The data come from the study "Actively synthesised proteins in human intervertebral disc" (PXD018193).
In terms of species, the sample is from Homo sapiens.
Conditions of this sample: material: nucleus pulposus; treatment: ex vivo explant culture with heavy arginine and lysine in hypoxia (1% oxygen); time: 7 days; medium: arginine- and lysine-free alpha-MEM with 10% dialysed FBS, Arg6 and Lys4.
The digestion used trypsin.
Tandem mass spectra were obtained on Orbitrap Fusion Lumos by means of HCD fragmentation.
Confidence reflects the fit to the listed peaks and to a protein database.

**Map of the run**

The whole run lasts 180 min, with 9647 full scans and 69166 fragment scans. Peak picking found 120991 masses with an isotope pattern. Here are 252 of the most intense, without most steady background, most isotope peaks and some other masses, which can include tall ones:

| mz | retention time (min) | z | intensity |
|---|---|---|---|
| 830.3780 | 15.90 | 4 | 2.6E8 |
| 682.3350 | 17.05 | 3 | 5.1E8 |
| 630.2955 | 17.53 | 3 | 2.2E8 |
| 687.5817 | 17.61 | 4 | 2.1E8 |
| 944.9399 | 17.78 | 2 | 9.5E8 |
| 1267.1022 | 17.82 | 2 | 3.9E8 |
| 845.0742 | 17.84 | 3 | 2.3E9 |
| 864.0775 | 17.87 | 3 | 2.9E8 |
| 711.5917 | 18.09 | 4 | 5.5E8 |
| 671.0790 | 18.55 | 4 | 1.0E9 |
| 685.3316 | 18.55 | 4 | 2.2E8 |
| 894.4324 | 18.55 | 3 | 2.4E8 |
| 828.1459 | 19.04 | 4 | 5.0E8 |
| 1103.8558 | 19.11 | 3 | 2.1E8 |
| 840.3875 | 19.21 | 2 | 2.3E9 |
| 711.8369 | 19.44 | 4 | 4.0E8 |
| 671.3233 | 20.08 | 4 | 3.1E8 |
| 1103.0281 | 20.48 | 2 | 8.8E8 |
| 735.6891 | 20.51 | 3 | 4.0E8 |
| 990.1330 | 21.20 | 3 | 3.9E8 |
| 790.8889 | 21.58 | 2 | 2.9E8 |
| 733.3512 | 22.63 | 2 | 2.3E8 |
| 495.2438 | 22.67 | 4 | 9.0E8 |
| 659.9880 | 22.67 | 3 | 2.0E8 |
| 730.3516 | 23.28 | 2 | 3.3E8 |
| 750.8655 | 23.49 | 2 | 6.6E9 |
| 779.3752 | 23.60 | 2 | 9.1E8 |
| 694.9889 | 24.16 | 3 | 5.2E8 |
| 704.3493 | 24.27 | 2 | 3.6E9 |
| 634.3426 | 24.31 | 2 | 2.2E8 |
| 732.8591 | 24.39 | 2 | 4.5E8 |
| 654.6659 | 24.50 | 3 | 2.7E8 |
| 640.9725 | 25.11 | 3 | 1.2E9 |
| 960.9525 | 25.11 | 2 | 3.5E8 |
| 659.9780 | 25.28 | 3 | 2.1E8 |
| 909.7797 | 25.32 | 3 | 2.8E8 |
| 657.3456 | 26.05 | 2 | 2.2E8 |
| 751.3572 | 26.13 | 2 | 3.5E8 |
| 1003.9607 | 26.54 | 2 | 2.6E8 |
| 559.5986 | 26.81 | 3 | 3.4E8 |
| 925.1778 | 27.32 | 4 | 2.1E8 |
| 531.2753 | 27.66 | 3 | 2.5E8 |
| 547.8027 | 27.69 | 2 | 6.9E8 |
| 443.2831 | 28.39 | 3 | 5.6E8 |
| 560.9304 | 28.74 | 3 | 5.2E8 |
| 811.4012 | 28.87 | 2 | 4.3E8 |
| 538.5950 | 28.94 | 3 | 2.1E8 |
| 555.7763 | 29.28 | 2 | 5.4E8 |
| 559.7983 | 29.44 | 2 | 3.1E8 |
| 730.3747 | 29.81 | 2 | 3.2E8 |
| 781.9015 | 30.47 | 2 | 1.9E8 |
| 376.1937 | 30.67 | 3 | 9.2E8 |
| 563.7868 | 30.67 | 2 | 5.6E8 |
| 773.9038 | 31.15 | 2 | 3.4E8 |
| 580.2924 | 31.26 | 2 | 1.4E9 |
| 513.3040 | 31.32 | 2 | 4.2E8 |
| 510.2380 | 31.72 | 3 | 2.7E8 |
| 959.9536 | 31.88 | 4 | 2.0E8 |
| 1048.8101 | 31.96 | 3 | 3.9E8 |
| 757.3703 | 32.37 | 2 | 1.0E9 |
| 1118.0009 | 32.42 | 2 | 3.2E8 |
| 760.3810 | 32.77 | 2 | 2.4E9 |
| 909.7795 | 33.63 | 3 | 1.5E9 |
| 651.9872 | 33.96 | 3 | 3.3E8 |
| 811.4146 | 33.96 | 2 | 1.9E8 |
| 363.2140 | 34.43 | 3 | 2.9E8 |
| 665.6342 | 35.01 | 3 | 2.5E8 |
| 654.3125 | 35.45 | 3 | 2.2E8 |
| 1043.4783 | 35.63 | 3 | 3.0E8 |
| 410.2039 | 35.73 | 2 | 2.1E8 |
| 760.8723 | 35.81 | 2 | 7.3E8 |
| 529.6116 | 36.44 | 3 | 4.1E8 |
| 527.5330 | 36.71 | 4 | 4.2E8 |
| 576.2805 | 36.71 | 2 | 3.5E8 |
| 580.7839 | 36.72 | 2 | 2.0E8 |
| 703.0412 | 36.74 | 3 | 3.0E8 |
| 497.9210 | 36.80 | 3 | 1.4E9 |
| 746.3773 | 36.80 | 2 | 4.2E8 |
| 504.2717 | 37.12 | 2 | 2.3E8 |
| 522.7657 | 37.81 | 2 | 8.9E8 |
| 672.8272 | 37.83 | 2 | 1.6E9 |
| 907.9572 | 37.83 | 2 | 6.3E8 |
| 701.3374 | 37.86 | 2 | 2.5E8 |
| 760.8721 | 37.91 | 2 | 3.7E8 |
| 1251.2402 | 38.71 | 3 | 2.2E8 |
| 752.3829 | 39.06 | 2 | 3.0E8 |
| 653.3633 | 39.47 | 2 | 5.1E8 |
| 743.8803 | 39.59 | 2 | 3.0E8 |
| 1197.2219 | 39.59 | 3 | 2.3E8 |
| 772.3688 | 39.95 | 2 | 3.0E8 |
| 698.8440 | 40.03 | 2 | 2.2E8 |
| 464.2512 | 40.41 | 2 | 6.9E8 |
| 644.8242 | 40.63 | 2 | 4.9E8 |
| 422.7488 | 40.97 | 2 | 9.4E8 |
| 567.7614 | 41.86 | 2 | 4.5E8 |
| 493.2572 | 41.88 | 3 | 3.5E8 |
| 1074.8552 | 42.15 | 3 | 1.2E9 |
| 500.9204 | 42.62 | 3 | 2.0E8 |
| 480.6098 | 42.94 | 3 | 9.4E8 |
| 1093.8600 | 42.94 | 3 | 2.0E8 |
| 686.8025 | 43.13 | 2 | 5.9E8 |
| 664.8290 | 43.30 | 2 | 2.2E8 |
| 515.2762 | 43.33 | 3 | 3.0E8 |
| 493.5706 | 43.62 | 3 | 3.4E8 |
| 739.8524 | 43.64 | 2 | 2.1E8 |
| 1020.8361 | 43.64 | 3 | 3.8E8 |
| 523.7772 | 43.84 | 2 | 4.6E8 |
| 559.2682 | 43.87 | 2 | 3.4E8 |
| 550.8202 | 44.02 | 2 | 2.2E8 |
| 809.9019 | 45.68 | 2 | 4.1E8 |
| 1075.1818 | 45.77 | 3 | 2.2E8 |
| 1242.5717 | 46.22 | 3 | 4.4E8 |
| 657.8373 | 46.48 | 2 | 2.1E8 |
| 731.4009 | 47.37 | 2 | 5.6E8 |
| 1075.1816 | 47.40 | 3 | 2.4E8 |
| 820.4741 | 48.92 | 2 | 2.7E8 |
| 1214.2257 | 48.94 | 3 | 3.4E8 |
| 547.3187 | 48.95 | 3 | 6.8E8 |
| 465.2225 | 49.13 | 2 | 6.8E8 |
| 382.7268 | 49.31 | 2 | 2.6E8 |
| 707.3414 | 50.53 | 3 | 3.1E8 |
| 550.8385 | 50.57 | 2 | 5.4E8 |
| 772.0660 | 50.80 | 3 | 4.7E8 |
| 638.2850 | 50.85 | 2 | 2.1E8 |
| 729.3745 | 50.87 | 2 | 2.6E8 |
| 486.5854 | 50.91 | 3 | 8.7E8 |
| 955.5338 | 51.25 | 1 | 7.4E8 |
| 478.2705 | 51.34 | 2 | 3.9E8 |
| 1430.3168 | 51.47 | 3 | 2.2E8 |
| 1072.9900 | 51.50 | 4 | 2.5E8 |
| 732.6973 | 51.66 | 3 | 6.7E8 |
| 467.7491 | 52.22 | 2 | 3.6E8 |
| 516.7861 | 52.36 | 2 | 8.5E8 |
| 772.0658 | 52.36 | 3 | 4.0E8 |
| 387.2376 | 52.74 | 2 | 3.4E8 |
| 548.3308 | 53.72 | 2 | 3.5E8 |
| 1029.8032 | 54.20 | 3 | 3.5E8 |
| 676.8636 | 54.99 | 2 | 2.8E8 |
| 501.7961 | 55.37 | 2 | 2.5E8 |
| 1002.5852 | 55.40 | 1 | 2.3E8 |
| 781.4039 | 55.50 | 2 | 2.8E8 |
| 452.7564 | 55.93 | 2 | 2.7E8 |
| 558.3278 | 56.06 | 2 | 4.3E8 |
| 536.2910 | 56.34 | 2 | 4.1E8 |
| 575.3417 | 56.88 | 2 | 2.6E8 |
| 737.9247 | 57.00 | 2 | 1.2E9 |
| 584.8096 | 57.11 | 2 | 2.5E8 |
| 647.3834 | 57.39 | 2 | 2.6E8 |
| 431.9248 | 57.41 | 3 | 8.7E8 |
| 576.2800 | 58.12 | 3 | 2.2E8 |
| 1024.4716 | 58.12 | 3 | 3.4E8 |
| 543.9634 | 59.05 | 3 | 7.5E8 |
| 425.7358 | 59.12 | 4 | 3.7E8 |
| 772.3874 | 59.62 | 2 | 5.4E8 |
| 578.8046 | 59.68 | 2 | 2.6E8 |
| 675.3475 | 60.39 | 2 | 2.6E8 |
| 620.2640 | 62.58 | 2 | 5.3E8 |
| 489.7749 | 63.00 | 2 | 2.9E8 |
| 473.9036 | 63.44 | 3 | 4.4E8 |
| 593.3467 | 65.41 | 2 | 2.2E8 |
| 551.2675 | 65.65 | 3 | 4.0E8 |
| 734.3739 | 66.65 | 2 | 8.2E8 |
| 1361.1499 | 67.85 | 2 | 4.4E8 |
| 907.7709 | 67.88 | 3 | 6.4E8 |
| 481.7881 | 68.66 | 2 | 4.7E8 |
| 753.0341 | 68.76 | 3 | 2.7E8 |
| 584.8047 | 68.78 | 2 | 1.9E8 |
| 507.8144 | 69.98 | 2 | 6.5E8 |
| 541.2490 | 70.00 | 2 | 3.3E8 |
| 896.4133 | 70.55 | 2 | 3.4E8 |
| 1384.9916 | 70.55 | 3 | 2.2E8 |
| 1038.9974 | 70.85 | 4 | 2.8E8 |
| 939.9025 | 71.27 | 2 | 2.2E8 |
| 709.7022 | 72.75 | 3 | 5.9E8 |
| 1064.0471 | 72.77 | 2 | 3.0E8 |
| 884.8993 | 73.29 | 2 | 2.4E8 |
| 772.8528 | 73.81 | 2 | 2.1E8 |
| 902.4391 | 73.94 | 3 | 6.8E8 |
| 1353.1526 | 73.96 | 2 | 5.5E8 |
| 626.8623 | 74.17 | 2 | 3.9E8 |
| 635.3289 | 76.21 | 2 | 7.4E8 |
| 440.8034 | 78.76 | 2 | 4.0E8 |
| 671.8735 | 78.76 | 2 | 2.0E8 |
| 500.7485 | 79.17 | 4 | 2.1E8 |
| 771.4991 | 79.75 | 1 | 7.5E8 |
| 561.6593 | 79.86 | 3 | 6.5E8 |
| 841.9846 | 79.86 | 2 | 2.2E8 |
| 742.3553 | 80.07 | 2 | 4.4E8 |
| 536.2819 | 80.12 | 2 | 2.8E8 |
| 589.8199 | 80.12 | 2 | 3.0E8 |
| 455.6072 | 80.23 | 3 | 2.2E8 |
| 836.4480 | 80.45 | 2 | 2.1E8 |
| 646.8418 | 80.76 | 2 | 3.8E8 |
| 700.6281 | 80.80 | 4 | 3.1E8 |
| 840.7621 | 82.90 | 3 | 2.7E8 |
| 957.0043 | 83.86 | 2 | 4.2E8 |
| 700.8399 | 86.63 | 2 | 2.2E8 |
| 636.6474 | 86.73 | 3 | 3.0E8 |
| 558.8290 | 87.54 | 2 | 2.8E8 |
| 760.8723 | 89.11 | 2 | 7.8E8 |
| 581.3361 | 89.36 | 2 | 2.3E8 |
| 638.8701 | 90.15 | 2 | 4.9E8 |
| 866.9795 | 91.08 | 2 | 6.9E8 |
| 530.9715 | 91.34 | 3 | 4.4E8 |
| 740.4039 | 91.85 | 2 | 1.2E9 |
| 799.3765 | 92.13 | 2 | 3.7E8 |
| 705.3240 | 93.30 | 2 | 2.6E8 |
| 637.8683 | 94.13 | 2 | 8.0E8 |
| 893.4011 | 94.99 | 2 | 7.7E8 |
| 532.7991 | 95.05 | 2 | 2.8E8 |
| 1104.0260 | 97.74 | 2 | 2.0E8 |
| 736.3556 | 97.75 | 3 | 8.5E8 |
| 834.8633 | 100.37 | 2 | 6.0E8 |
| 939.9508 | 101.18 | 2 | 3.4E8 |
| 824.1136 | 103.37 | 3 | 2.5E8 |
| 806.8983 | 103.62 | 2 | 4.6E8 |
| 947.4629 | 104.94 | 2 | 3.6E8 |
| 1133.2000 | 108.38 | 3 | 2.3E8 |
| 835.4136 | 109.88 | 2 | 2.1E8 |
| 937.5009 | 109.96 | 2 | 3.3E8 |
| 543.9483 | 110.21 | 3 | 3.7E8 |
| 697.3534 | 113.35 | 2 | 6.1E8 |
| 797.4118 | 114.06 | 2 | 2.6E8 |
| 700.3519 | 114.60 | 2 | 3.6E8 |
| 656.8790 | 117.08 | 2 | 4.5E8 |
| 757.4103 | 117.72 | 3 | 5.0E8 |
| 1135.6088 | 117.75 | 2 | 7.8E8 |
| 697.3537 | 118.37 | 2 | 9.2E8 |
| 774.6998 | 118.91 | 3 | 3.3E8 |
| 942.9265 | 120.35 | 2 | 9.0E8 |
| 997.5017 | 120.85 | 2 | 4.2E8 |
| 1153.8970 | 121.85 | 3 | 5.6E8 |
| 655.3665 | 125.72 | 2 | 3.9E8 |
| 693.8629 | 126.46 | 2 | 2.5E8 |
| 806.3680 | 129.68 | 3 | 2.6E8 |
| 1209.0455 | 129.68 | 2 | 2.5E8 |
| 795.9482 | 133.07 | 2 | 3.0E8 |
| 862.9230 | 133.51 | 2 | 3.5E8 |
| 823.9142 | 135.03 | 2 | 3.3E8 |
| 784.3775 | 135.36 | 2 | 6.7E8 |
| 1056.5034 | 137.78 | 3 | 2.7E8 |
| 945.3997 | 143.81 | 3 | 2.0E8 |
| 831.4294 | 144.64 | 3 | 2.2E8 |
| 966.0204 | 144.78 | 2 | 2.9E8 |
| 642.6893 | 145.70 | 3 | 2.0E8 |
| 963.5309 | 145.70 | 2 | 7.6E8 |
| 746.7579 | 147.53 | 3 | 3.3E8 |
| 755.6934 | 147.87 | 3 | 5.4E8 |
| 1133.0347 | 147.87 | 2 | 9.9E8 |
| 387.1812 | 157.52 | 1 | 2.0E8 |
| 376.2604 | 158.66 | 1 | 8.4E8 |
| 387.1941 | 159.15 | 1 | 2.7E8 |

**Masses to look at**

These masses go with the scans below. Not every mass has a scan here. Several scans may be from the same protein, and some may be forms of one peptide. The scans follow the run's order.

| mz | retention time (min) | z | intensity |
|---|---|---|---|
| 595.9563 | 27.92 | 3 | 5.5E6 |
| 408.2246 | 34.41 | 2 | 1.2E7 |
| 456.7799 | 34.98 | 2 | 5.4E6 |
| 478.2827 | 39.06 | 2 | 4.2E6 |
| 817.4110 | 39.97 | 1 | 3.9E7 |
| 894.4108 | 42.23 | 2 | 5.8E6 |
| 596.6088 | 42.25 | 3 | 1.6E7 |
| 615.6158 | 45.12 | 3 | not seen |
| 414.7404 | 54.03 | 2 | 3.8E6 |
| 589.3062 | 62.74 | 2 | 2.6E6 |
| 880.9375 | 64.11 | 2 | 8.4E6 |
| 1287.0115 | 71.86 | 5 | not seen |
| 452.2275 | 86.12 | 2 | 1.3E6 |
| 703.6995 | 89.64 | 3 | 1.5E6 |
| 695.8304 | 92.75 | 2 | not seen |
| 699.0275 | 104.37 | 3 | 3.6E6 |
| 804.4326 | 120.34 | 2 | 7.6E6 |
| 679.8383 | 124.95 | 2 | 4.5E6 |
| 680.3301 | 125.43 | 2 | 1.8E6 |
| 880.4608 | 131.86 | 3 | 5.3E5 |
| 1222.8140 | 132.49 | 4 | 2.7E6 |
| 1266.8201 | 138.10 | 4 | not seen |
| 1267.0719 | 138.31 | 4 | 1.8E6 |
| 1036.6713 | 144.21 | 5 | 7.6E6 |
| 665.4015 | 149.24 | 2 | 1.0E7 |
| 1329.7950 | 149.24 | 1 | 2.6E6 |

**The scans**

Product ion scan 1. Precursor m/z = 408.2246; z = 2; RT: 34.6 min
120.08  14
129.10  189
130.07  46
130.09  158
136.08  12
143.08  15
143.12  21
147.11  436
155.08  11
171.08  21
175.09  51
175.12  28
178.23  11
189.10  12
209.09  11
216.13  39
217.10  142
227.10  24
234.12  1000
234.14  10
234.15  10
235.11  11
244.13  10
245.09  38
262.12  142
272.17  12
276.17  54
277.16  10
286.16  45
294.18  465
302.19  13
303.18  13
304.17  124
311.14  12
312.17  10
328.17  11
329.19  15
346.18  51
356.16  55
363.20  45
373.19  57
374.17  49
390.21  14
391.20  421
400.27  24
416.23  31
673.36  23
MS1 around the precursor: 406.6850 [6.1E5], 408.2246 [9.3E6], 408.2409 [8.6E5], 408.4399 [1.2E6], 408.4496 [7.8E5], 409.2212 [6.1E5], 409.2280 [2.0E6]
Ion assignments: none
Ranked matches: no peptide assigned

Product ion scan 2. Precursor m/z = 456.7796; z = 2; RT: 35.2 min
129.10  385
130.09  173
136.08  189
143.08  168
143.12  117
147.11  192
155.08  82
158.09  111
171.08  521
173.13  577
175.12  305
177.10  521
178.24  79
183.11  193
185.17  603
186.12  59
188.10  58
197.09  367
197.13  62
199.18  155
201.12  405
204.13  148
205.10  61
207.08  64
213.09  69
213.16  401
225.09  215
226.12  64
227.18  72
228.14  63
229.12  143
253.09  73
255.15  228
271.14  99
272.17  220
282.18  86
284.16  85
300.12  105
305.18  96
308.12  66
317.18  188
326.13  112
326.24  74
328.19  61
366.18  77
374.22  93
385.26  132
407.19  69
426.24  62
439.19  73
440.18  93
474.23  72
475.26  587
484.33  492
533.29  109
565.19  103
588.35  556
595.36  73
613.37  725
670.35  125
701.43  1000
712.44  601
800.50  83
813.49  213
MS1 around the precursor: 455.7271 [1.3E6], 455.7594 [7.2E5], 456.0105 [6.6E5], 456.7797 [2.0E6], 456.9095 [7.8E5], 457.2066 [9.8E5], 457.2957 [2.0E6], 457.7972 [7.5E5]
Ion assignments: {"175.12": "y1", "272.17": "y2", "385.26": "y3", "484.33": "y4", "613.37": "y5", "712.44": "y6", "813.49": "y7", "201.12": "b2", "158.09": "y1-NH3", "255.15": "y2-NH3", "595.36": "y5-H2O", "183.11": "b2-H2O", "282.18": "b3-H2O", "173.13": "a2", "328.19": "VEV internal"}
Ranked matches:
1. VTVEVIPR (confident, 99%)
Protein: Prothrombin (F2, P00735, Bos taurus), a common contaminant

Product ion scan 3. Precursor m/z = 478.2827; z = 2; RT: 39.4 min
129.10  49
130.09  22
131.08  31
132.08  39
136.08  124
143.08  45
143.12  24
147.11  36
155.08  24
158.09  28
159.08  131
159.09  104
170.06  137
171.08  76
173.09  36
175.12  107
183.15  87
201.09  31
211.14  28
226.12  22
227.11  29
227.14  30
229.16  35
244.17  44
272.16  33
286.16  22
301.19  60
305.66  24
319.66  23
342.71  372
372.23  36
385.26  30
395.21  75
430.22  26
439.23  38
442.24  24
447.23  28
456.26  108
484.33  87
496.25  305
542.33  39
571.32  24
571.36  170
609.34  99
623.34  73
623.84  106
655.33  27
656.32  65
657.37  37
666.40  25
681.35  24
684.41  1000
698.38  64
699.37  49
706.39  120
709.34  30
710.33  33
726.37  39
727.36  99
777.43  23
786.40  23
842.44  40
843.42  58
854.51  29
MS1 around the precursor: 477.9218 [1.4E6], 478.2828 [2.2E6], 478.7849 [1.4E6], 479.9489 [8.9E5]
Compared with scan 2, the neutral mass is about 43.01 Da heavier. The peaks in common include scan 2's y1, y3 and y4.
Ion assignments: {"175.12": "y1", "385.26": "y3", "484.33": "y4", "143.08": "b1", "158.09": "y1-NH3", "226.12": "b2-H2O"}
Ranked matches:
1. [+43.0058]-VTVEVIPR (possible, 60%)
Protein: Prothrombin (F2, P00735, Bos taurus), a common contaminant, if the peptide is right

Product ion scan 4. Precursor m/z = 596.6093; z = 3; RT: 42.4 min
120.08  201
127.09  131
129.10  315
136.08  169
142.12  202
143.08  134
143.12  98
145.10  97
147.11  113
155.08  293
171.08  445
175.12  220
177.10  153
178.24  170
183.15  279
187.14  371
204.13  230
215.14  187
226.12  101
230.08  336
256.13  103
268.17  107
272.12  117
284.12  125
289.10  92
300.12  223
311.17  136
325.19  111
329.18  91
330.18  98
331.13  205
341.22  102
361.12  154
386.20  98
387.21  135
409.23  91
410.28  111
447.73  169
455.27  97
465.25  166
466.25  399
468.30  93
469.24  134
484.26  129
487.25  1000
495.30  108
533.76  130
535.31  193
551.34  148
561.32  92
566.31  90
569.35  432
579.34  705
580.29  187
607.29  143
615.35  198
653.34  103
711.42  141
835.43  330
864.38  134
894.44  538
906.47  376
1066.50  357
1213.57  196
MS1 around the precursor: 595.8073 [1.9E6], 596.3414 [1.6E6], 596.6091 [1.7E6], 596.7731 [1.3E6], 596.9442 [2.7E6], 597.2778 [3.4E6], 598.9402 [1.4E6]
Ion assignments: {"147.11": "y1", "204.13": "y2", "487.25": "y5", "615.35": "y6", "835.43": "y8", "906.47": "y9", "1066.50": "y10", "533.76": "y10++", "1213.57": "y11", "607.29": "y11++", "215.14": "b2", "129.10": "y1-H2O", "469.24": "y5-H2O", "187.14": "a2", "284.12": "PGE internal", "289.10": "C[+57.0215]AG internal", "331.13": "TDN internal", "361.12": "DNM internal", "120.08": "imm F", "136.08": "imm Y"}
Ranked matches:
1. ITDNMFC[+57.0215]AGYKPGEGK (confident, 99%)
Protein: Prothrombin (F2, P00735, Bos taurus), a common contaminant

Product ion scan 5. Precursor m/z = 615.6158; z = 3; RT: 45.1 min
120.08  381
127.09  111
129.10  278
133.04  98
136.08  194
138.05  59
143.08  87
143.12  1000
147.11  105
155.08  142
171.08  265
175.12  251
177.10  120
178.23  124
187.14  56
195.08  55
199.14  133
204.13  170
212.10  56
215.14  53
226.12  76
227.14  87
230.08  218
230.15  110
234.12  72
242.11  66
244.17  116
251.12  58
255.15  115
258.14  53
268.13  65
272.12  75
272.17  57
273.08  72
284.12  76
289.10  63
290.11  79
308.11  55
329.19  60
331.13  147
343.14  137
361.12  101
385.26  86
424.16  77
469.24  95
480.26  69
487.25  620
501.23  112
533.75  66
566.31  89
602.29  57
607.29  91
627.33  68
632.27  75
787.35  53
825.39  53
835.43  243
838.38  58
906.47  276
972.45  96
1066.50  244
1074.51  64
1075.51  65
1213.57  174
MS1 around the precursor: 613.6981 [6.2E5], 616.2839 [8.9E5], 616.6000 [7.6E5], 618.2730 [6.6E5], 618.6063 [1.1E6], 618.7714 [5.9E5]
Compared with scan 4, the neutral mass is about 57.02 Da heavier. Shared peaks include that scan's y2, y5, y8, y9, y10, y10++, y11 and y11++.
Ion assignments: {"147.11": "y1", "204.13": "y2", "487.25": "y5", "835.43": "y8", "906.47": "y9", "1066.50": "y10", "533.75": "y10++", "1213.57": "y11", "607.29": "y11++", "787.35": "y14++", "501.23": "b4", "129.10": "y1-H2O", "469.24": "y5-H2O", "143.12": "a1", "244.17": "a2", "127.09": "PG-CO internal", "155.08": "PG internal", "230.08": "DN internal", "284.12": "PGE internal", "289.10": "C[+57.0215]AG internal", "308.11": "FC[+57.0215] internal", "331.13": "TDN internal", "361.12": "DNM internal", "120.08": "imm F", "133.04": "imm C(cam)", "136.08": "imm Y"}
Ranked matches:
1. [+57.0215]-ITDNMFC[+57.0215]AGYKPGEGK (possible, 55%)
2. ITD[+57.0215]NMFC[+57.0215]AGYKPGEGK (unlikely, 10%)
Protein: Prothrombin (F2, P00735, Bos taurus), a common contaminant, if the peptide is right

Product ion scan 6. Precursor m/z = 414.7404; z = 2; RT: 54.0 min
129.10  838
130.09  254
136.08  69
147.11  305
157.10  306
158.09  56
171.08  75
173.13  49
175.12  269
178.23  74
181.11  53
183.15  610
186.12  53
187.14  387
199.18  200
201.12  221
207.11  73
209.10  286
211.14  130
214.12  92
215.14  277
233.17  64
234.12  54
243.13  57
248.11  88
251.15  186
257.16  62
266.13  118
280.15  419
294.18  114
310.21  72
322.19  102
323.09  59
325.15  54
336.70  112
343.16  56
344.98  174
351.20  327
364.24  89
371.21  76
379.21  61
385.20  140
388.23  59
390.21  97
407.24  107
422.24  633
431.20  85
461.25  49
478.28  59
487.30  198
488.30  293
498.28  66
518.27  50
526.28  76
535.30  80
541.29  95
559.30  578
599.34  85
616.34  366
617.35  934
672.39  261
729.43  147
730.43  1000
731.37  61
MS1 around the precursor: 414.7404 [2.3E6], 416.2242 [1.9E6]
Ion assignments: {"147.11": "y1", "294.18": "y2", "351.20": "y3", "422.24": "y4", "559.30": "y5", "280.15": "y5++", "672.39": "y6", "336.70": "y6++", "157.10": "b1", "407.24": "b3", "478.28": "b4", "535.30": "b5", "130.09": "y1-NH3", "129.10": "a1", "266.13": "HAG internal", "322.19": "LHA internal", "379.21": "LHAG internal"}
Ranked matches:
1. [+43.0058]-LLHAGFK (probable, 85%)
Protein: Prothrombin (F2, P00735, Bos taurus), a common contaminant

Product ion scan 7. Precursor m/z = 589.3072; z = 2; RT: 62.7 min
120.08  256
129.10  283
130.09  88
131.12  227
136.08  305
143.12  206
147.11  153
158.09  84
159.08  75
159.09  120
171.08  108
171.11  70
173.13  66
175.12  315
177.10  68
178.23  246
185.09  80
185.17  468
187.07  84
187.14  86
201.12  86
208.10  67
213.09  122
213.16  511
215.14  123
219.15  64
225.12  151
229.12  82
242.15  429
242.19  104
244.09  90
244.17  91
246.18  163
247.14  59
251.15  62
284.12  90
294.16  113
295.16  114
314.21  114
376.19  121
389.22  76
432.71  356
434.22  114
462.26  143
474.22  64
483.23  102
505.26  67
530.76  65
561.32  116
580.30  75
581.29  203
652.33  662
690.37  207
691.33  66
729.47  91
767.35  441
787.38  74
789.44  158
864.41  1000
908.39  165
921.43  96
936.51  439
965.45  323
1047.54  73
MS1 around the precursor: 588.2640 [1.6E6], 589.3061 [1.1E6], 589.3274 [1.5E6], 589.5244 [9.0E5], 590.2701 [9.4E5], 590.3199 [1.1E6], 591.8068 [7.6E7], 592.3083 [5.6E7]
Ion assignments: {"175.12": "y1", "434.22": "y3", "581.29": "y4", "652.33": "y5", "767.35": "y6", "864.41": "y7", "432.71": "y7++", "965.45": "y8", "483.23": "y8++", "213.16": "b2", "314.21": "b3", "158.09": "y1-NH3", "474.22": "y8-H2O++", "530.76": "y9-H2O++", "185.17": "a2", "580.30": "prec-H2O++", "159.08": "DA-CO internal", "185.09": "PD-CO internal", "187.07": "DA internal", "187.14": "LT-CO internal", "213.09": "PD internal", "215.14": "LT internal", "219.15": "FV-CO internal", "247.14": "FV internal", "284.12": "PDA internal", "120.08": "imm F"}
Ranked matches:
1. VLTPDAFVC[+57.0215]R (confident, 99%)
Protein: Plasma kallikrein (KLKB1, P03952)

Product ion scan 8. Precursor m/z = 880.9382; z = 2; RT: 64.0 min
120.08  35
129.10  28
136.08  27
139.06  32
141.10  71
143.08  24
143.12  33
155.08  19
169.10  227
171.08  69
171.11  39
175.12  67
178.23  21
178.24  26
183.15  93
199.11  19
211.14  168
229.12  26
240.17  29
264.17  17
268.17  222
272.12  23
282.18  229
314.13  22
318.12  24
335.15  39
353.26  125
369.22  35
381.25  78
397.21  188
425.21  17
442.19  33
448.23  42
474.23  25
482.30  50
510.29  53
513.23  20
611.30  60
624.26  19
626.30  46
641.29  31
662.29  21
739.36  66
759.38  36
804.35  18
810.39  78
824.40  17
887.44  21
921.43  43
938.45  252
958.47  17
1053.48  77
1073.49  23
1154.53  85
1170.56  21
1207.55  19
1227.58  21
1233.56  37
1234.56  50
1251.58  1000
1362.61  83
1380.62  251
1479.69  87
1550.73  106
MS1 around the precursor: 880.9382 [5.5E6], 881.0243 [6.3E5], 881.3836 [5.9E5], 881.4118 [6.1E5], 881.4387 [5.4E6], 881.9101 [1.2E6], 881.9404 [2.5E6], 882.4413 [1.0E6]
Ion assignments: {"175.12": "y1", "335.15": "y2", "448.23": "y3", "611.30": "y4", "739.36": "y5", "810.39": "y6", "938.45": "y7", "1053.48": "y8", "1154.53": "y9", "1251.58": "y10", "626.30": "y10++", "1380.62": "y11", "1479.69": "y12", "1550.73": "y13", "824.40": "y14++", "211.14": "b2", "282.18": "b3", "381.25": "b4", "510.29": "b5", "318.12": "y2-NH3", "921.43": "y7-NH3", "1233.56": "y10-H2O", "1234.56": "y10-NH3", "1362.61": "y11-H2O", "264.17": "b3-H2O", "183.15": "a2", "353.26": "a4", "482.30": "a5", "141.10": "PA-CO internal", "143.12": "AV-CO internal", "169.10": "PA internal", "171.11": "AV internal", "199.11": "PT internal", "229.12": "VE internal", "268.17": "PAV internal", "314.13": "PTD internal", "397.21": "PAVE internal", "442.19": "PTDQ internal", "513.23": "PTDQA internal", "641.29": "PTDQAQ internal", "136.08": "imm Y"}
Ranked matches:
1. LPAVEPTDQAQYLC[+57.0215]R (confident, 99%)
Protein: Basement membrane-specific heparan sulfate proteoglycan core protein (HSPG2, P98160)

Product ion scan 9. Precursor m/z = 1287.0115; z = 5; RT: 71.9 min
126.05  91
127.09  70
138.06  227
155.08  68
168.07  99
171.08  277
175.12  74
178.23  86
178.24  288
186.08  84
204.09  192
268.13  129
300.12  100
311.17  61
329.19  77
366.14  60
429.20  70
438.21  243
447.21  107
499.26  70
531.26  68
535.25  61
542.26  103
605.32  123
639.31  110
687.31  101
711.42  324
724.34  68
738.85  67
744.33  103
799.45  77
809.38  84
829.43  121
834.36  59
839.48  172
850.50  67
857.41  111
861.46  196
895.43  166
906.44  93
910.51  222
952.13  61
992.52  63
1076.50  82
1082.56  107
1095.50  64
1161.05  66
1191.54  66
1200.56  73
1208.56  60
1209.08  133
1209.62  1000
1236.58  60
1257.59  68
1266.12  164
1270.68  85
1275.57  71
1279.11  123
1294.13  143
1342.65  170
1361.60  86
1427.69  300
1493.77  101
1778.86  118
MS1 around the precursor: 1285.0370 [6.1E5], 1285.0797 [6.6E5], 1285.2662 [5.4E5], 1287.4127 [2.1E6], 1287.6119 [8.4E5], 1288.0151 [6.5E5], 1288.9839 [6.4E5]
Ion assignments: none
Ranked matches: no peptide assigned

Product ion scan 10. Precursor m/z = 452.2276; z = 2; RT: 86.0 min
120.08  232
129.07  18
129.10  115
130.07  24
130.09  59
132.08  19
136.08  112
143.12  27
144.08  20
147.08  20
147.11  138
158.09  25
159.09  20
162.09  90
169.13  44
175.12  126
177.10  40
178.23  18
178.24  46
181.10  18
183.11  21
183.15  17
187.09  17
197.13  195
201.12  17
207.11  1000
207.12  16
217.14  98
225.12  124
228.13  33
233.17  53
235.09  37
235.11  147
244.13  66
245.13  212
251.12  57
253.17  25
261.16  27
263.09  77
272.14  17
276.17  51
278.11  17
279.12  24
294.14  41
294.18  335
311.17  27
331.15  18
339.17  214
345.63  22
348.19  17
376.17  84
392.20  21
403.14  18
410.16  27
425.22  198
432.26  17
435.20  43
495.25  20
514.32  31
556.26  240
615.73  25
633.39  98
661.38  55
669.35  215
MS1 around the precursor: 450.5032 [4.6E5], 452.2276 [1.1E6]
Ion assignments: {"147.11": "y1", "294.18": "y2", "425.22": "y3", "556.26": "y4", "669.35": "y5", "235.11": "b2", "348.19": "b3", "129.10": "y1-H2O", "130.09": "y1-NH3", "276.17": "y2-H2O", "207.11": "a2", "217.14": "IM-CO internal", "233.17": "FI-CO internal", "235.09": "MM-CO internal", "245.13": "IM internal", "251.12": "MF-CO internal", "261.16": "FI internal", "263.09": "MM internal", "279.12": "MF internal", "376.17": "IMM internal", "392.20": "FIM internal", "410.16": "MMF internal", "120.08": "imm F"}
Ranked matches:
1. SFIMMFK (confident, 98%)
Protein: Procollagen C-endopeptidase enhancer 2 (PCOLCE2, Q9UKZ9)

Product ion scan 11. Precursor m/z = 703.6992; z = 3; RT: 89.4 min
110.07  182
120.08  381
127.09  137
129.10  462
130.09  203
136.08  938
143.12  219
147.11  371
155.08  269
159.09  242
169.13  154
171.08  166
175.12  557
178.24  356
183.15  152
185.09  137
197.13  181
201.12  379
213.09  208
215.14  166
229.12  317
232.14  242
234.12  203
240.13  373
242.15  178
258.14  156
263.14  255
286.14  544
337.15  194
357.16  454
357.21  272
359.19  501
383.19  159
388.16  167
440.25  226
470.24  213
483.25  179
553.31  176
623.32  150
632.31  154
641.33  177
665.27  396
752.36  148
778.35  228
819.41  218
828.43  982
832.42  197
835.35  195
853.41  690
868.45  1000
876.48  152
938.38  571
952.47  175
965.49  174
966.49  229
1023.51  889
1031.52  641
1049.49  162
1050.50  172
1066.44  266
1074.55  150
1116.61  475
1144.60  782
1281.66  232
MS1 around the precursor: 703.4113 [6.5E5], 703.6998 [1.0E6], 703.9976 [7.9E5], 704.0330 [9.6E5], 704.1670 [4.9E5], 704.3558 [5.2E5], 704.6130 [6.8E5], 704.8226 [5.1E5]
Ion assignments: {"147.11": "y1", "359.19": "y3", "632.31": "y5", "828.43": "y7", "965.49": "y8", "483.25": "y8++", "553.31": "b4", "868.45": "b7", "1031.52": "b8", "1144.60": "b9", "1281.66": "b10", "641.33": "b10++", "819.41": "b13++", "129.10": "y1-H2O", "130.09": "y1-NH3", "1116.61": "a9", "357.16": "PVC[+57.0215] internal", "470.24": "PVC[+57.0215]L internal", "110.07": "imm H", "136.08": "imm Y"}
Ranked matches:
1. [+57.0215]-RPIELSDYIHPVC[+57.0215]LPDK (possible, 40%)
2. RPIE[+57.0215]LSDYIHPVC[+57.0215]LPDK (unlikely, 15%)
Protein: Prothrombin (F2, P00735, Bos taurus), a common contaminant, if the peptide is right

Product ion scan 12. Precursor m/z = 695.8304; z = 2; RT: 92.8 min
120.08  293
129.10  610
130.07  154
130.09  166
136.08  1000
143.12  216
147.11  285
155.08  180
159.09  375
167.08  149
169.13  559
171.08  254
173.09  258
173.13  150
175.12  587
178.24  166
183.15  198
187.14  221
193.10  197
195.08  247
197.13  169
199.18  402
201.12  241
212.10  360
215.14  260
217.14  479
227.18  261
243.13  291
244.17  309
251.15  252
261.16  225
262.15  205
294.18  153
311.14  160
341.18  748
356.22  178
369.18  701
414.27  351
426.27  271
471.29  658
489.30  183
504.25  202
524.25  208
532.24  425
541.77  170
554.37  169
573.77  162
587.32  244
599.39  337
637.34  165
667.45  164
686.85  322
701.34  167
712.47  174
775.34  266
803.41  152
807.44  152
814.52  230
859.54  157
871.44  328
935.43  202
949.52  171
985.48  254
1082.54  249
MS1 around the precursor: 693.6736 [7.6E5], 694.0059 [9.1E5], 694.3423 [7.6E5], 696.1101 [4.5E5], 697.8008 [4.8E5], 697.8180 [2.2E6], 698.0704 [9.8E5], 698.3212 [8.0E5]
Ion assignments: {"147.11": "y1", "294.18": "y2", "701.34": "y5", "935.43": "y7", "573.77": "y9++", "803.41": "b7", "129.10": "y1-H2O", "130.09": "y1-NH3", "524.25": "y4-CH4SO", "637.34": "y5-CH4SO", "871.44": "y7-CH4SO", "985.48": "y8-CH4SO", "1082.54": "y9-CH4SO", "541.77": "y9-CH4SO++", "217.14": "a2", "120.08": "imm F"}
Ranked matches:
1. IMPNSFIM[+15.9949]M[+15.9949]FK (probable, 90%)
Protein: Procollagen C-endopeptidase enhancer 2 (PCOLCE2, Q9UKZ9)

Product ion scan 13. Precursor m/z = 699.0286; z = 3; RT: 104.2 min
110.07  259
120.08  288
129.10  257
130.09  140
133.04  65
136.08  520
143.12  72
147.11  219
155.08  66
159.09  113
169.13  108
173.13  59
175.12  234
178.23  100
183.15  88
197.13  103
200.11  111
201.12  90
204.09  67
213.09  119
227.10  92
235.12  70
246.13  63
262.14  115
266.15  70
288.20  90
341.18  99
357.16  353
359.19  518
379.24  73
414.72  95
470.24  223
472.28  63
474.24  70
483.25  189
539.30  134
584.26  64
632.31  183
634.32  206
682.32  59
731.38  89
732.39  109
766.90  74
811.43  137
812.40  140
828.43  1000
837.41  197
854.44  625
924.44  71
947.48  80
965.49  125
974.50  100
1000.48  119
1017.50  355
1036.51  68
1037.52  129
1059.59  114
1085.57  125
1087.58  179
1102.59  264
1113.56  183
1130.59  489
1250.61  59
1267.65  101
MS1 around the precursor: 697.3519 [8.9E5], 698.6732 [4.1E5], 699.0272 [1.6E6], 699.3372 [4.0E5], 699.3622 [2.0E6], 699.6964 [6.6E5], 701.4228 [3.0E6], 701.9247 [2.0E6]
Ion assignments: {"147.11": "y1", "262.14": "y2", "359.19": "y3", "472.28": "y4", "632.31": "y5", "731.38": "y6", "828.43": "y7", "414.72": "y7++", "965.49": "y8", "483.25": "y8++", "200.11": "b1", "539.30": "b4", "854.44": "b7", "1017.50": "b8", "1130.59": "b9", "1267.65": "b10", "634.32": "b10++", "732.39": "b12++", "812.40": "b13++", "129.10": "y1-H2O", "130.09": "y1-NH3", "341.18": "y3-H2O", "947.48": "y8-H2O", "474.24": "y8-H2O++", "837.41": "b7-NH3", "1000.48": "b8-NH3", "1113.56": "b9-NH3", "1250.61": "b10-NH3", "1102.59": "a9", "169.13": "PV-CO internal", "173.13": "LS-CO internal", "197.13": "PV internal", "201.12": "LS internal", "213.09": "PD internal", "235.12": "HP internal", "357.16": "PVC[+57.0215] internal", "470.24": "PVC[+57.0215]L internal", "110.07": "imm H", "133.04": "imm C(cam)", "136.08": "imm Y"}
Ranked matches:
1. [+43.0058]-RPIELSDYIHPVC[+57.0215]LPDK (possible, 60%)
Protein: Prothrombin (F2, P00735, Bos taurus), a common contaminant, if the peptide is right

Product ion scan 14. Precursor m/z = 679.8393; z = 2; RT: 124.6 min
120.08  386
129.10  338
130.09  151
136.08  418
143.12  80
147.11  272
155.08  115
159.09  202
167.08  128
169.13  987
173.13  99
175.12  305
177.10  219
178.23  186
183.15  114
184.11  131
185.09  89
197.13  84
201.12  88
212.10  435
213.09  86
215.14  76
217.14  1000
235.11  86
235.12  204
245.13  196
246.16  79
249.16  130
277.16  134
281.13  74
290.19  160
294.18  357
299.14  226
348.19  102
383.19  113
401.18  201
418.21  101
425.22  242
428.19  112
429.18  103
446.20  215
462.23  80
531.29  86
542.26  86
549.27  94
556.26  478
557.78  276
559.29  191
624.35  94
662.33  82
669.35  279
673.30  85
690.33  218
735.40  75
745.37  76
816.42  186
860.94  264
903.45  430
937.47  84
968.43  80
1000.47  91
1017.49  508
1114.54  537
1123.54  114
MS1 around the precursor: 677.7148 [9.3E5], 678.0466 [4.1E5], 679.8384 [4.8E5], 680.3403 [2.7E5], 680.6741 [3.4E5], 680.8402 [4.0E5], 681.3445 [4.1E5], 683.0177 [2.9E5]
Compared with scan 12, this peptide measures about 31.98 Da lighter. Shared peaks include that scan's y1 and y2. Moved by the same mass, divided by the ion's charge: scan 12's y5 to 669.35, y7 to 903.45, y9++ to 557.78.
Ion assignments: {"147.11": "y1", "294.18": "y2", "425.22": "y3", "556.26": "y4", "669.35": "y5", "816.42": "y6", "903.45": "y7", "1017.49": "y8", "1114.54": "y9", "557.78": "y9++", "245.13": "b2", "690.33": "b6", "129.10": "y1-H2O", "130.09": "y1-NH3", "277.16": "y2-NH3", "1000.47": "y8-NH3", "549.27": "y9-NH3++", "673.30": "b6-NH3", "217.14": "a2", "662.33": "a6", "184.11": "PN-CO internal", "212.10": "PN internal", "235.11": "SF internal", "281.13": "PNS-H2O internal", "299.14": "PNS internal", "348.19": "SFI internal", "446.20": "PNSF internal", "462.23": "NSFI internal", "559.29": "PNSFI internal", "120.08": "imm F"}
Ranked matches:
1. IMPNSFIMMFK (confident, 99%)
Protein: Procollagen C-endopeptidase enhancer 2 (PCOLCE2, Q9UKZ9)

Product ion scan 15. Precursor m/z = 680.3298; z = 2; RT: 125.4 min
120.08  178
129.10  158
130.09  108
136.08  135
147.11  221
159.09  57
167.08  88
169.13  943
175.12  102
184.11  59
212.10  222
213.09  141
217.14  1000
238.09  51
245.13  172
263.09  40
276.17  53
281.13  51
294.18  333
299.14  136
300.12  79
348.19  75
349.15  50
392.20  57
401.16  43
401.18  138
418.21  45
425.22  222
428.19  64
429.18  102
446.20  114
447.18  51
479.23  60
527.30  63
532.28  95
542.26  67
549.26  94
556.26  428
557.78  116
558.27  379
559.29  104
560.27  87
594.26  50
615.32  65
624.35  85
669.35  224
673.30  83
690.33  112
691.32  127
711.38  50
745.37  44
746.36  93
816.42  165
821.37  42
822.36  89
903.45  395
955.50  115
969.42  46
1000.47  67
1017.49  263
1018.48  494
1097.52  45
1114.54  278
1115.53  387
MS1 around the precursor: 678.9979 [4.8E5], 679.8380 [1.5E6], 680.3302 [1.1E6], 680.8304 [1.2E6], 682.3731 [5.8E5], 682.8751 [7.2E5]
Compared with scan 14, this peptide measures about 0.98 Da heavier. Recurring here: that scan's b2, y1, y2, y3, y4, y5, y6 and y7. Moved by the same mass, divided by the ion's charge: scan 14's b6 to 691.32, y8 to 1018.48, y9 to 1115.53, y9++ to 558.27.
Ion assignments: {"147.11": "y1", "294.18": "y2", "425.22": "y3", "556.26": "y4", "669.35": "y5", "816.42": "y6", "903.45": "y7", "1018.48": "y8", "1115.53": "y9", "558.27": "y9++", "245.13": "b2", "691.32": "b6", "129.10": "y1-H2O", "130.09": "y1-NH3", "276.17": "y2-H2O", "1000.47": "y8-H2O", "1097.52": "y9-H2O", "549.26": "y9-H2O++", "673.30": "b6-H2O", "217.14": "a2", "213.09": "PN[+0.9840] internal", "263.09": "MM internal", "300.12": "PN[+0.9840]S internal", "348.19": "SFI internal", "392.20": "FIM internal", "479.23": "SFIM internal", "560.27": "PN[+0.9840]SFI internal", "120.08": "imm F"}
Ranked matches:
1. IMPN[+0.9840]SFIMMFK (probable, 95%)
Protein: Procollagen C-endopeptidase enhancer 2 (PCOLCE2, Q9UKZ9)

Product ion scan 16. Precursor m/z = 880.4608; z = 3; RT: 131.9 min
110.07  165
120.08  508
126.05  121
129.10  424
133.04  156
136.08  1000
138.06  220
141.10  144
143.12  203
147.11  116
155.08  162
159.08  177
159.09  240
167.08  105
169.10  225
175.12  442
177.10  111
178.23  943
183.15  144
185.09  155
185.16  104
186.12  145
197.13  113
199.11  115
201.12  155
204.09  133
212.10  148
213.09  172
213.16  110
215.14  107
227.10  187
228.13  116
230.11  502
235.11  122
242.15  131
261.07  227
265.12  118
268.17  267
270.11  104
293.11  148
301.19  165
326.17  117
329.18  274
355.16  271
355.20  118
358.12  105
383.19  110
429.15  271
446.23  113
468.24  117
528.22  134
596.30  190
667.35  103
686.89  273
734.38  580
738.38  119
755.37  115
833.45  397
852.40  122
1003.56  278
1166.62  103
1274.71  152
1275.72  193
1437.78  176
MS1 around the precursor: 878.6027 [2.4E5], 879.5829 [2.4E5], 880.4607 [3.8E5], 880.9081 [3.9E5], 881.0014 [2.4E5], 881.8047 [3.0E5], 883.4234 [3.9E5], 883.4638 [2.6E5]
Ion assignments: {"175.12": "y1", "734.38": "y7", "833.45": "y8", "1003.56": "y10", "1274.71": "y13", "1437.78": "y14", "261.07": "b2", "358.12": "b3", "429.15": "b4", "528.22": "b5", "212.10": "GAT-H2O internal", "228.13": "VGA internal", "230.11": "GAT internal", "268.17": "PAV internal", "326.17": "PID internal", "329.18": "GTLG internal", "110.07": "imm H", "133.04": "imm C(cam)", "136.08": "imm Y", "1275.72": "y13 13C"}
Ranked matches:
1. [+43.0058]-GC[+57.0215]PAVLPIDHVYGTLGIVGATTTQR (possible, 40%)
Protein: Periostin (POSTN, Q15063), if the peptide is right

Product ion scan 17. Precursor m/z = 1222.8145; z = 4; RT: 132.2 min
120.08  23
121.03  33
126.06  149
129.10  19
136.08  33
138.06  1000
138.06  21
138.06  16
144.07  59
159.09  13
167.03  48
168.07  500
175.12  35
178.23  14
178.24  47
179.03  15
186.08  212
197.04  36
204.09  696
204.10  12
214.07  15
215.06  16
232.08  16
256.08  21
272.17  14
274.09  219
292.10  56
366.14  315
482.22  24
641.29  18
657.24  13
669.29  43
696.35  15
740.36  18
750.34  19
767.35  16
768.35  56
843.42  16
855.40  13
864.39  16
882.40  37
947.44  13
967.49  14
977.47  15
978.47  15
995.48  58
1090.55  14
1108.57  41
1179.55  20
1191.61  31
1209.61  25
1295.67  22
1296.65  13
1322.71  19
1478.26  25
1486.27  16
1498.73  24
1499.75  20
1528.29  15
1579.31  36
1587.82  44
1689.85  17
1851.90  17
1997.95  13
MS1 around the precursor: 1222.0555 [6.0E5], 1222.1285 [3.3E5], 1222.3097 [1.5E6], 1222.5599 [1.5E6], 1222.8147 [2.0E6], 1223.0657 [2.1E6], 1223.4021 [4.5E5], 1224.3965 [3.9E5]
Ion assignments: {"175.12": "y1", "482.22": "y3", "696.35": "y5", "843.42": "y6", "1295.67": "y10", "669.29": "b6", "768.35": "b7", "882.40": "b8", "995.48": "b9", "1108.57": "b10", "1209.61": "b11", "750.34": "b7-H2O", "864.39": "b8-H2O", "977.47": "b9-H2O", "1090.55": "b10-H2O", "1191.61": "b11-H2O", "641.29": "a6", "740.36": "a7", "967.49": "a9", "138.06": "ox HexNAc fragment", "144.07": "ox HexNAc fragment", "168.07": "ox HexNAc-2H2O", "186.08": "ox HexNAc-H2O", "204.09": "ox HexNAc", "366.14": "ox HexHexNAc", "1486.27": "Y0++", "1587.82": "Y1++", "120.08": "imm F", "978.47": "b9-H2O 13C"}
Ranked matches:
1. ESVTDHVNLITPLEKPLQNFTLC[+57.0215]FR carrying about 1915 Da of N-glycan of unsettled composition, taking the precursor as the M+2 isotope peak (probable, 90%)
Protein: Serum amyloid P-component (APCS, P02743)

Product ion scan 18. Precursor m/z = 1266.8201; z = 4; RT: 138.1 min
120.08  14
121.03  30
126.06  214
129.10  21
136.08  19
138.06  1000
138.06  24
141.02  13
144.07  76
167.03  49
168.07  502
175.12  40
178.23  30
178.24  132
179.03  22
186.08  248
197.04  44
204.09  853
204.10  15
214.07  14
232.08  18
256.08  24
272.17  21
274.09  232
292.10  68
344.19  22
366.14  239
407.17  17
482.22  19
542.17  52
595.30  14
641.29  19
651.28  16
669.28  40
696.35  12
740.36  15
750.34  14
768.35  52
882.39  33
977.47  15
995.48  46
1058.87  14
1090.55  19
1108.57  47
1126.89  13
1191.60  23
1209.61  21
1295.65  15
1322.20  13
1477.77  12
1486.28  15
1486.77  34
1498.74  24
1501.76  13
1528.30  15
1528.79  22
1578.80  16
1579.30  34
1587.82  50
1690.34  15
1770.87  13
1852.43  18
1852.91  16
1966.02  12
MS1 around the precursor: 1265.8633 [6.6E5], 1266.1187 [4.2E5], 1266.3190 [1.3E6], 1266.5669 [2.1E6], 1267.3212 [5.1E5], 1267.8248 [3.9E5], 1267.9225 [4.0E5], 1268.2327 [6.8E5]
Ion assignments: {"175.12": "y1", "482.22": "y3", "595.30": "y4", "696.35": "y5", "1295.65": "y10", "669.28": "b6", "768.35": "b7", "882.39": "b8", "995.48": "b9", "1108.57": "b10", "1209.61": "b11", "651.28": "b6-H2O", "750.34": "b7-H2O", "977.47": "b9-H2O", "1090.55": "b10-H2O", "1191.60": "b11-H2O", "641.29": "a6", "740.36": "a7", "138.06": "ox HexNAc fragment", "144.07": "ox HexNAc fragment", "168.07": "ox HexNAc-2H2O", "186.08": "ox HexNAc-H2O", "204.09": "ox HexNAc", "366.14": "ox HexHexNAc", "1058.87": "Y1+++", "1486.28": "Y0++", "1587.82": "Y1++", "120.08": "imm F", "1486.77": "Y0++ 13C"}
Ranked matches:
1. ESVTDHVNLITPLEKPLQNFTLC[+57.0215]FR plus an N-glycan near 2093 Da; its composition is open (probable, 90%)
Protein: Serum amyloid P-component (APCS, P02743)

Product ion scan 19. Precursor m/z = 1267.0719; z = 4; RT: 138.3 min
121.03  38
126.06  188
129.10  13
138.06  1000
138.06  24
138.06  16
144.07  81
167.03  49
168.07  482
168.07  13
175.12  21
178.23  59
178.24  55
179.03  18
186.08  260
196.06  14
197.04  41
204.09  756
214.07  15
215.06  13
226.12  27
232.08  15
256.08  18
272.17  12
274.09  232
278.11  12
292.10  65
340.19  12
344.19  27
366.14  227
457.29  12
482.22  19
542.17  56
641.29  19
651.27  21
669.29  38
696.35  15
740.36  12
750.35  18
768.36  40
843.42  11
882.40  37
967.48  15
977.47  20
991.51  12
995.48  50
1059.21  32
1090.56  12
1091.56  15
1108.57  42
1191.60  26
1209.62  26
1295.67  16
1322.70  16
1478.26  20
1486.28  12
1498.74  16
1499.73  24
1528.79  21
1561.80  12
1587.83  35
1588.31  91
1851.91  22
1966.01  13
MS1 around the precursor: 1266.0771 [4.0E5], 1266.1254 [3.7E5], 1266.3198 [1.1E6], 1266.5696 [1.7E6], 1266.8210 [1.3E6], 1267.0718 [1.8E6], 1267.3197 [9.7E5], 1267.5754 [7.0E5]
Ion assignments: {"175.12": "y1", "482.22": "y3", "696.35": "y5", "843.42": "y6", "1295.67": "y10", "669.29": "b6", "768.36": "b7", "882.40": "b8", "995.48": "b9", "1108.57": "b10", "1209.62": "b11", "651.27": "b6-H2O", "750.35": "b7-H2O", "977.47": "b9-H2O", "1090.56": "b10-H2O", "1091.56": "b10-NH3", "1191.60": "b11-H2O", "641.29": "a6", "740.36": "a7", "138.06": "ox HexNAc fragment", "144.07": "ox HexNAc fragment", "168.07": "ox HexNAc-2H2O", "186.08": "ox HexNAc-H2O", "204.09": "ox HexNAc", "366.14": "ox HexHexNAc", "1486.28": "Y0++", "1587.83": "Y1++", "340.19": "PLE internal", "1588.31": "Y1++ 13C"}
Ranked matches:
1. ESVTDHVNLITPLEKPLQNFTLC[+57.0215]FR with an N-glycan of about 2093 Da, composition not settled, taking the precursor as the M+1 isotope peak (probable, 90%)
Protein: Serum amyloid P-component (APCS, P02743)

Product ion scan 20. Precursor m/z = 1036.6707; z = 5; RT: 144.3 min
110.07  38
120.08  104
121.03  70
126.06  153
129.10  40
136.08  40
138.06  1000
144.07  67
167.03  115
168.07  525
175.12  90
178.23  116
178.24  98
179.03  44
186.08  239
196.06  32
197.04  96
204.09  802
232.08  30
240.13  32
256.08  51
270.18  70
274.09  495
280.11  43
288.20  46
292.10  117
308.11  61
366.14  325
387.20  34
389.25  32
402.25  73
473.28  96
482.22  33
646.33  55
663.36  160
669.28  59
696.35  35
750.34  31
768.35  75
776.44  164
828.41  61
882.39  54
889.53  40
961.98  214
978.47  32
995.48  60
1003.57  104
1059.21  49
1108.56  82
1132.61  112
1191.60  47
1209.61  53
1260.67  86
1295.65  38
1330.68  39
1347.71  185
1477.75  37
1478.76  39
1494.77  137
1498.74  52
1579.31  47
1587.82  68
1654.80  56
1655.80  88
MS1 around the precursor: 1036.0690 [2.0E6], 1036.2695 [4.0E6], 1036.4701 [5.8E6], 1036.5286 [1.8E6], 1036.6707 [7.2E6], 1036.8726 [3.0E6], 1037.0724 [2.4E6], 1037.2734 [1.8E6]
Ion assignments: none
Ranked matches: unidentified

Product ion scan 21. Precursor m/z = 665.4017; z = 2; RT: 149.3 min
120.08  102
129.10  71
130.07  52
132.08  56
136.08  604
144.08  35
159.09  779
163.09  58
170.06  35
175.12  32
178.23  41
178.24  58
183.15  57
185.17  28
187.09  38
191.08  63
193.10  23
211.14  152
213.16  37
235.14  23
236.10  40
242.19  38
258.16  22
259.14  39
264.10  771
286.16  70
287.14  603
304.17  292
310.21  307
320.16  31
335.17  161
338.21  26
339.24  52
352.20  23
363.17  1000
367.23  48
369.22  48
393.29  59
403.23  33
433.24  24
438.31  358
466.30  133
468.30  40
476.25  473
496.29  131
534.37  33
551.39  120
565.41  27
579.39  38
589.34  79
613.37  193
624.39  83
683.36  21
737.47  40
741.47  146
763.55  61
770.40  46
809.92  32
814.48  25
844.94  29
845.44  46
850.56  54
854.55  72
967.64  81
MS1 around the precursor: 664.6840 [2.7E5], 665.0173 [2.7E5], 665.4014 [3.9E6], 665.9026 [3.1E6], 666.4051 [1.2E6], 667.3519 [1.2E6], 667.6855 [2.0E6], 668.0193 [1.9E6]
Ion assignments: {"304.17": "y2", "403.23": "y3", "613.37": "y5", "741.47": "y6", "854.55": "y7", "967.64": "y8", "264.10": "b2", "363.17": "b3", "476.25": "b4", "589.34": "b5", "814.48": "b7", "286.16": "y2-H2O", "236.10": "a2", "335.17": "a3", "183.15": "PL-CO internal", "185.17": "VI-CO internal", "211.14": "PL internal", "213.16": "VI internal", "242.19": "IK internal", "310.21": "PLV internal", "339.24": "IKP internal", "438.31": "KPLV internal", "496.29": "PLVW internal", "136.08": "imm Y", "159.09": "imm W"}
Ranked matches:
1. [+43.0058]-GYVIIKPLVWV (probable, 90%)
Protein: Serum amyloid P-component (APCS, P02743)

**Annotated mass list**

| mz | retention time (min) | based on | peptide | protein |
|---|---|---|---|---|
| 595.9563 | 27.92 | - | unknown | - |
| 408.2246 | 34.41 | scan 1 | unknown | - |
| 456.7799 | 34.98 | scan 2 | VTVEVIPR | F2 of Bos taurus, a contaminant |
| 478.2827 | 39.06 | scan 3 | [+43.0058]-VTVEVIPR (uncertain) | F2 of Bos taurus, a contaminant, if the peptide is right |
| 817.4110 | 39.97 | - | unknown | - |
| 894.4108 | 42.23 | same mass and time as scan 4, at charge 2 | ITDNMFC[+57.0215]AGYKPGEGK | F2 of Bos taurus, a contaminant |
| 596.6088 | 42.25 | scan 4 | ITDNMFC[+57.0215]AGYKPGEGK | F2 of Bos taurus, a contaminant |
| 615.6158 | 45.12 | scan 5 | [+57.0215]-ITDNMFC[+57.0215]AGYKPGEGK (uncertain) | F2 of Bos taurus, a contaminant, if the peptide is right |
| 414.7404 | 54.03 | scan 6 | [+43.0058]-LLHAGFK | F2 of Bos taurus, a contaminant |
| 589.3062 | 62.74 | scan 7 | VLTPDAFVC[+57.0215]R | KLKB1 |
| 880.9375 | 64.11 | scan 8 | LPAVEPTDQAQYLC[+57.0215]R | HSPG2 |
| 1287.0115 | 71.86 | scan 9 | unknown | - |
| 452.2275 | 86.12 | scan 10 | SFIMMFK | PCOLCE2 |
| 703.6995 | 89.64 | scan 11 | [+57.0215]-RPIELSDYIHPVC[+57.0215]LPDK (only a guess) | F2 of Bos taurus, a contaminant, if the peptide is right |
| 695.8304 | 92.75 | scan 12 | IMPNSFIM[+15.9949]M[+15.9949]FK | PCOLCE2 |
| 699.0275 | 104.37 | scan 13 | [+43.0058]-RPIELSDYIHPVC[+57.0215]LPDK (uncertain) | F2 of Bos taurus, a contaminant, if the peptide is right |
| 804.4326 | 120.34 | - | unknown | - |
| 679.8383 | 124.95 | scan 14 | IMPNSFIMMFK | PCOLCE2 |
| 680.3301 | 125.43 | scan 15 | IMPN[+0.9840]SFIMMFK | PCOLCE2 |
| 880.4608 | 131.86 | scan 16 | [+43.0058]-GC[+57.0215]PAVLPIDHVYGTLGIVGATTTQR (only a guess) | POSTN, if the peptide is right |
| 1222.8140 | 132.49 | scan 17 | ESVTDHVNLITPLEKPLQNFTLC[+57.0215]FR plus an N-glycan near 1915 Da; its composition is open, taking the precursor as the M+2 isotope peak | APCS |
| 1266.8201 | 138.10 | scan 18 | ESVTDHVNLITPLEKPLQNFTLC[+57.0215]FR carrying about 2093 Da of N-glycan of unsettled composition | APCS |
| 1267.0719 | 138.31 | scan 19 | ESVTDHVNLITPLEKPLQNFTLC[+57.0215]FR carrying about 2093 Da of N-glycan of unsettled composition, taking the precursor as the M+1 isotope peak | APCS |
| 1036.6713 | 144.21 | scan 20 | unknown | - |
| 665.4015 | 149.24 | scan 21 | [+43.0058]-GYVIIKPLVWV | APCS |
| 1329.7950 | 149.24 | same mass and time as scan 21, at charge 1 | [+43.0058]-GYVIIKPLVWV | APCS |

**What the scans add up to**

- Scans 2, 4 and 6: 3 peptides of Prothrombin (F2, P00735, Bos taurus), a common contaminant. These scans cover residues 192-199, 495-501 and 547-562 of its 625 residues. Scans 3, 5, 11 and 13 may belong here too.
- Scans 10, 12, 14 and 15: 2 peptides of Procollagen C-endopeptidase enhancer 2 (PCOLCE2, Q9UKZ9). These scans cover residues 390-400 of its 415 residues.
- Scans 17, 18, 19 and 21: 2 peptides of Serum amyloid P-component (APCS, P02743). These scans cover residues 33-57 and 213-223 of its 223 residues.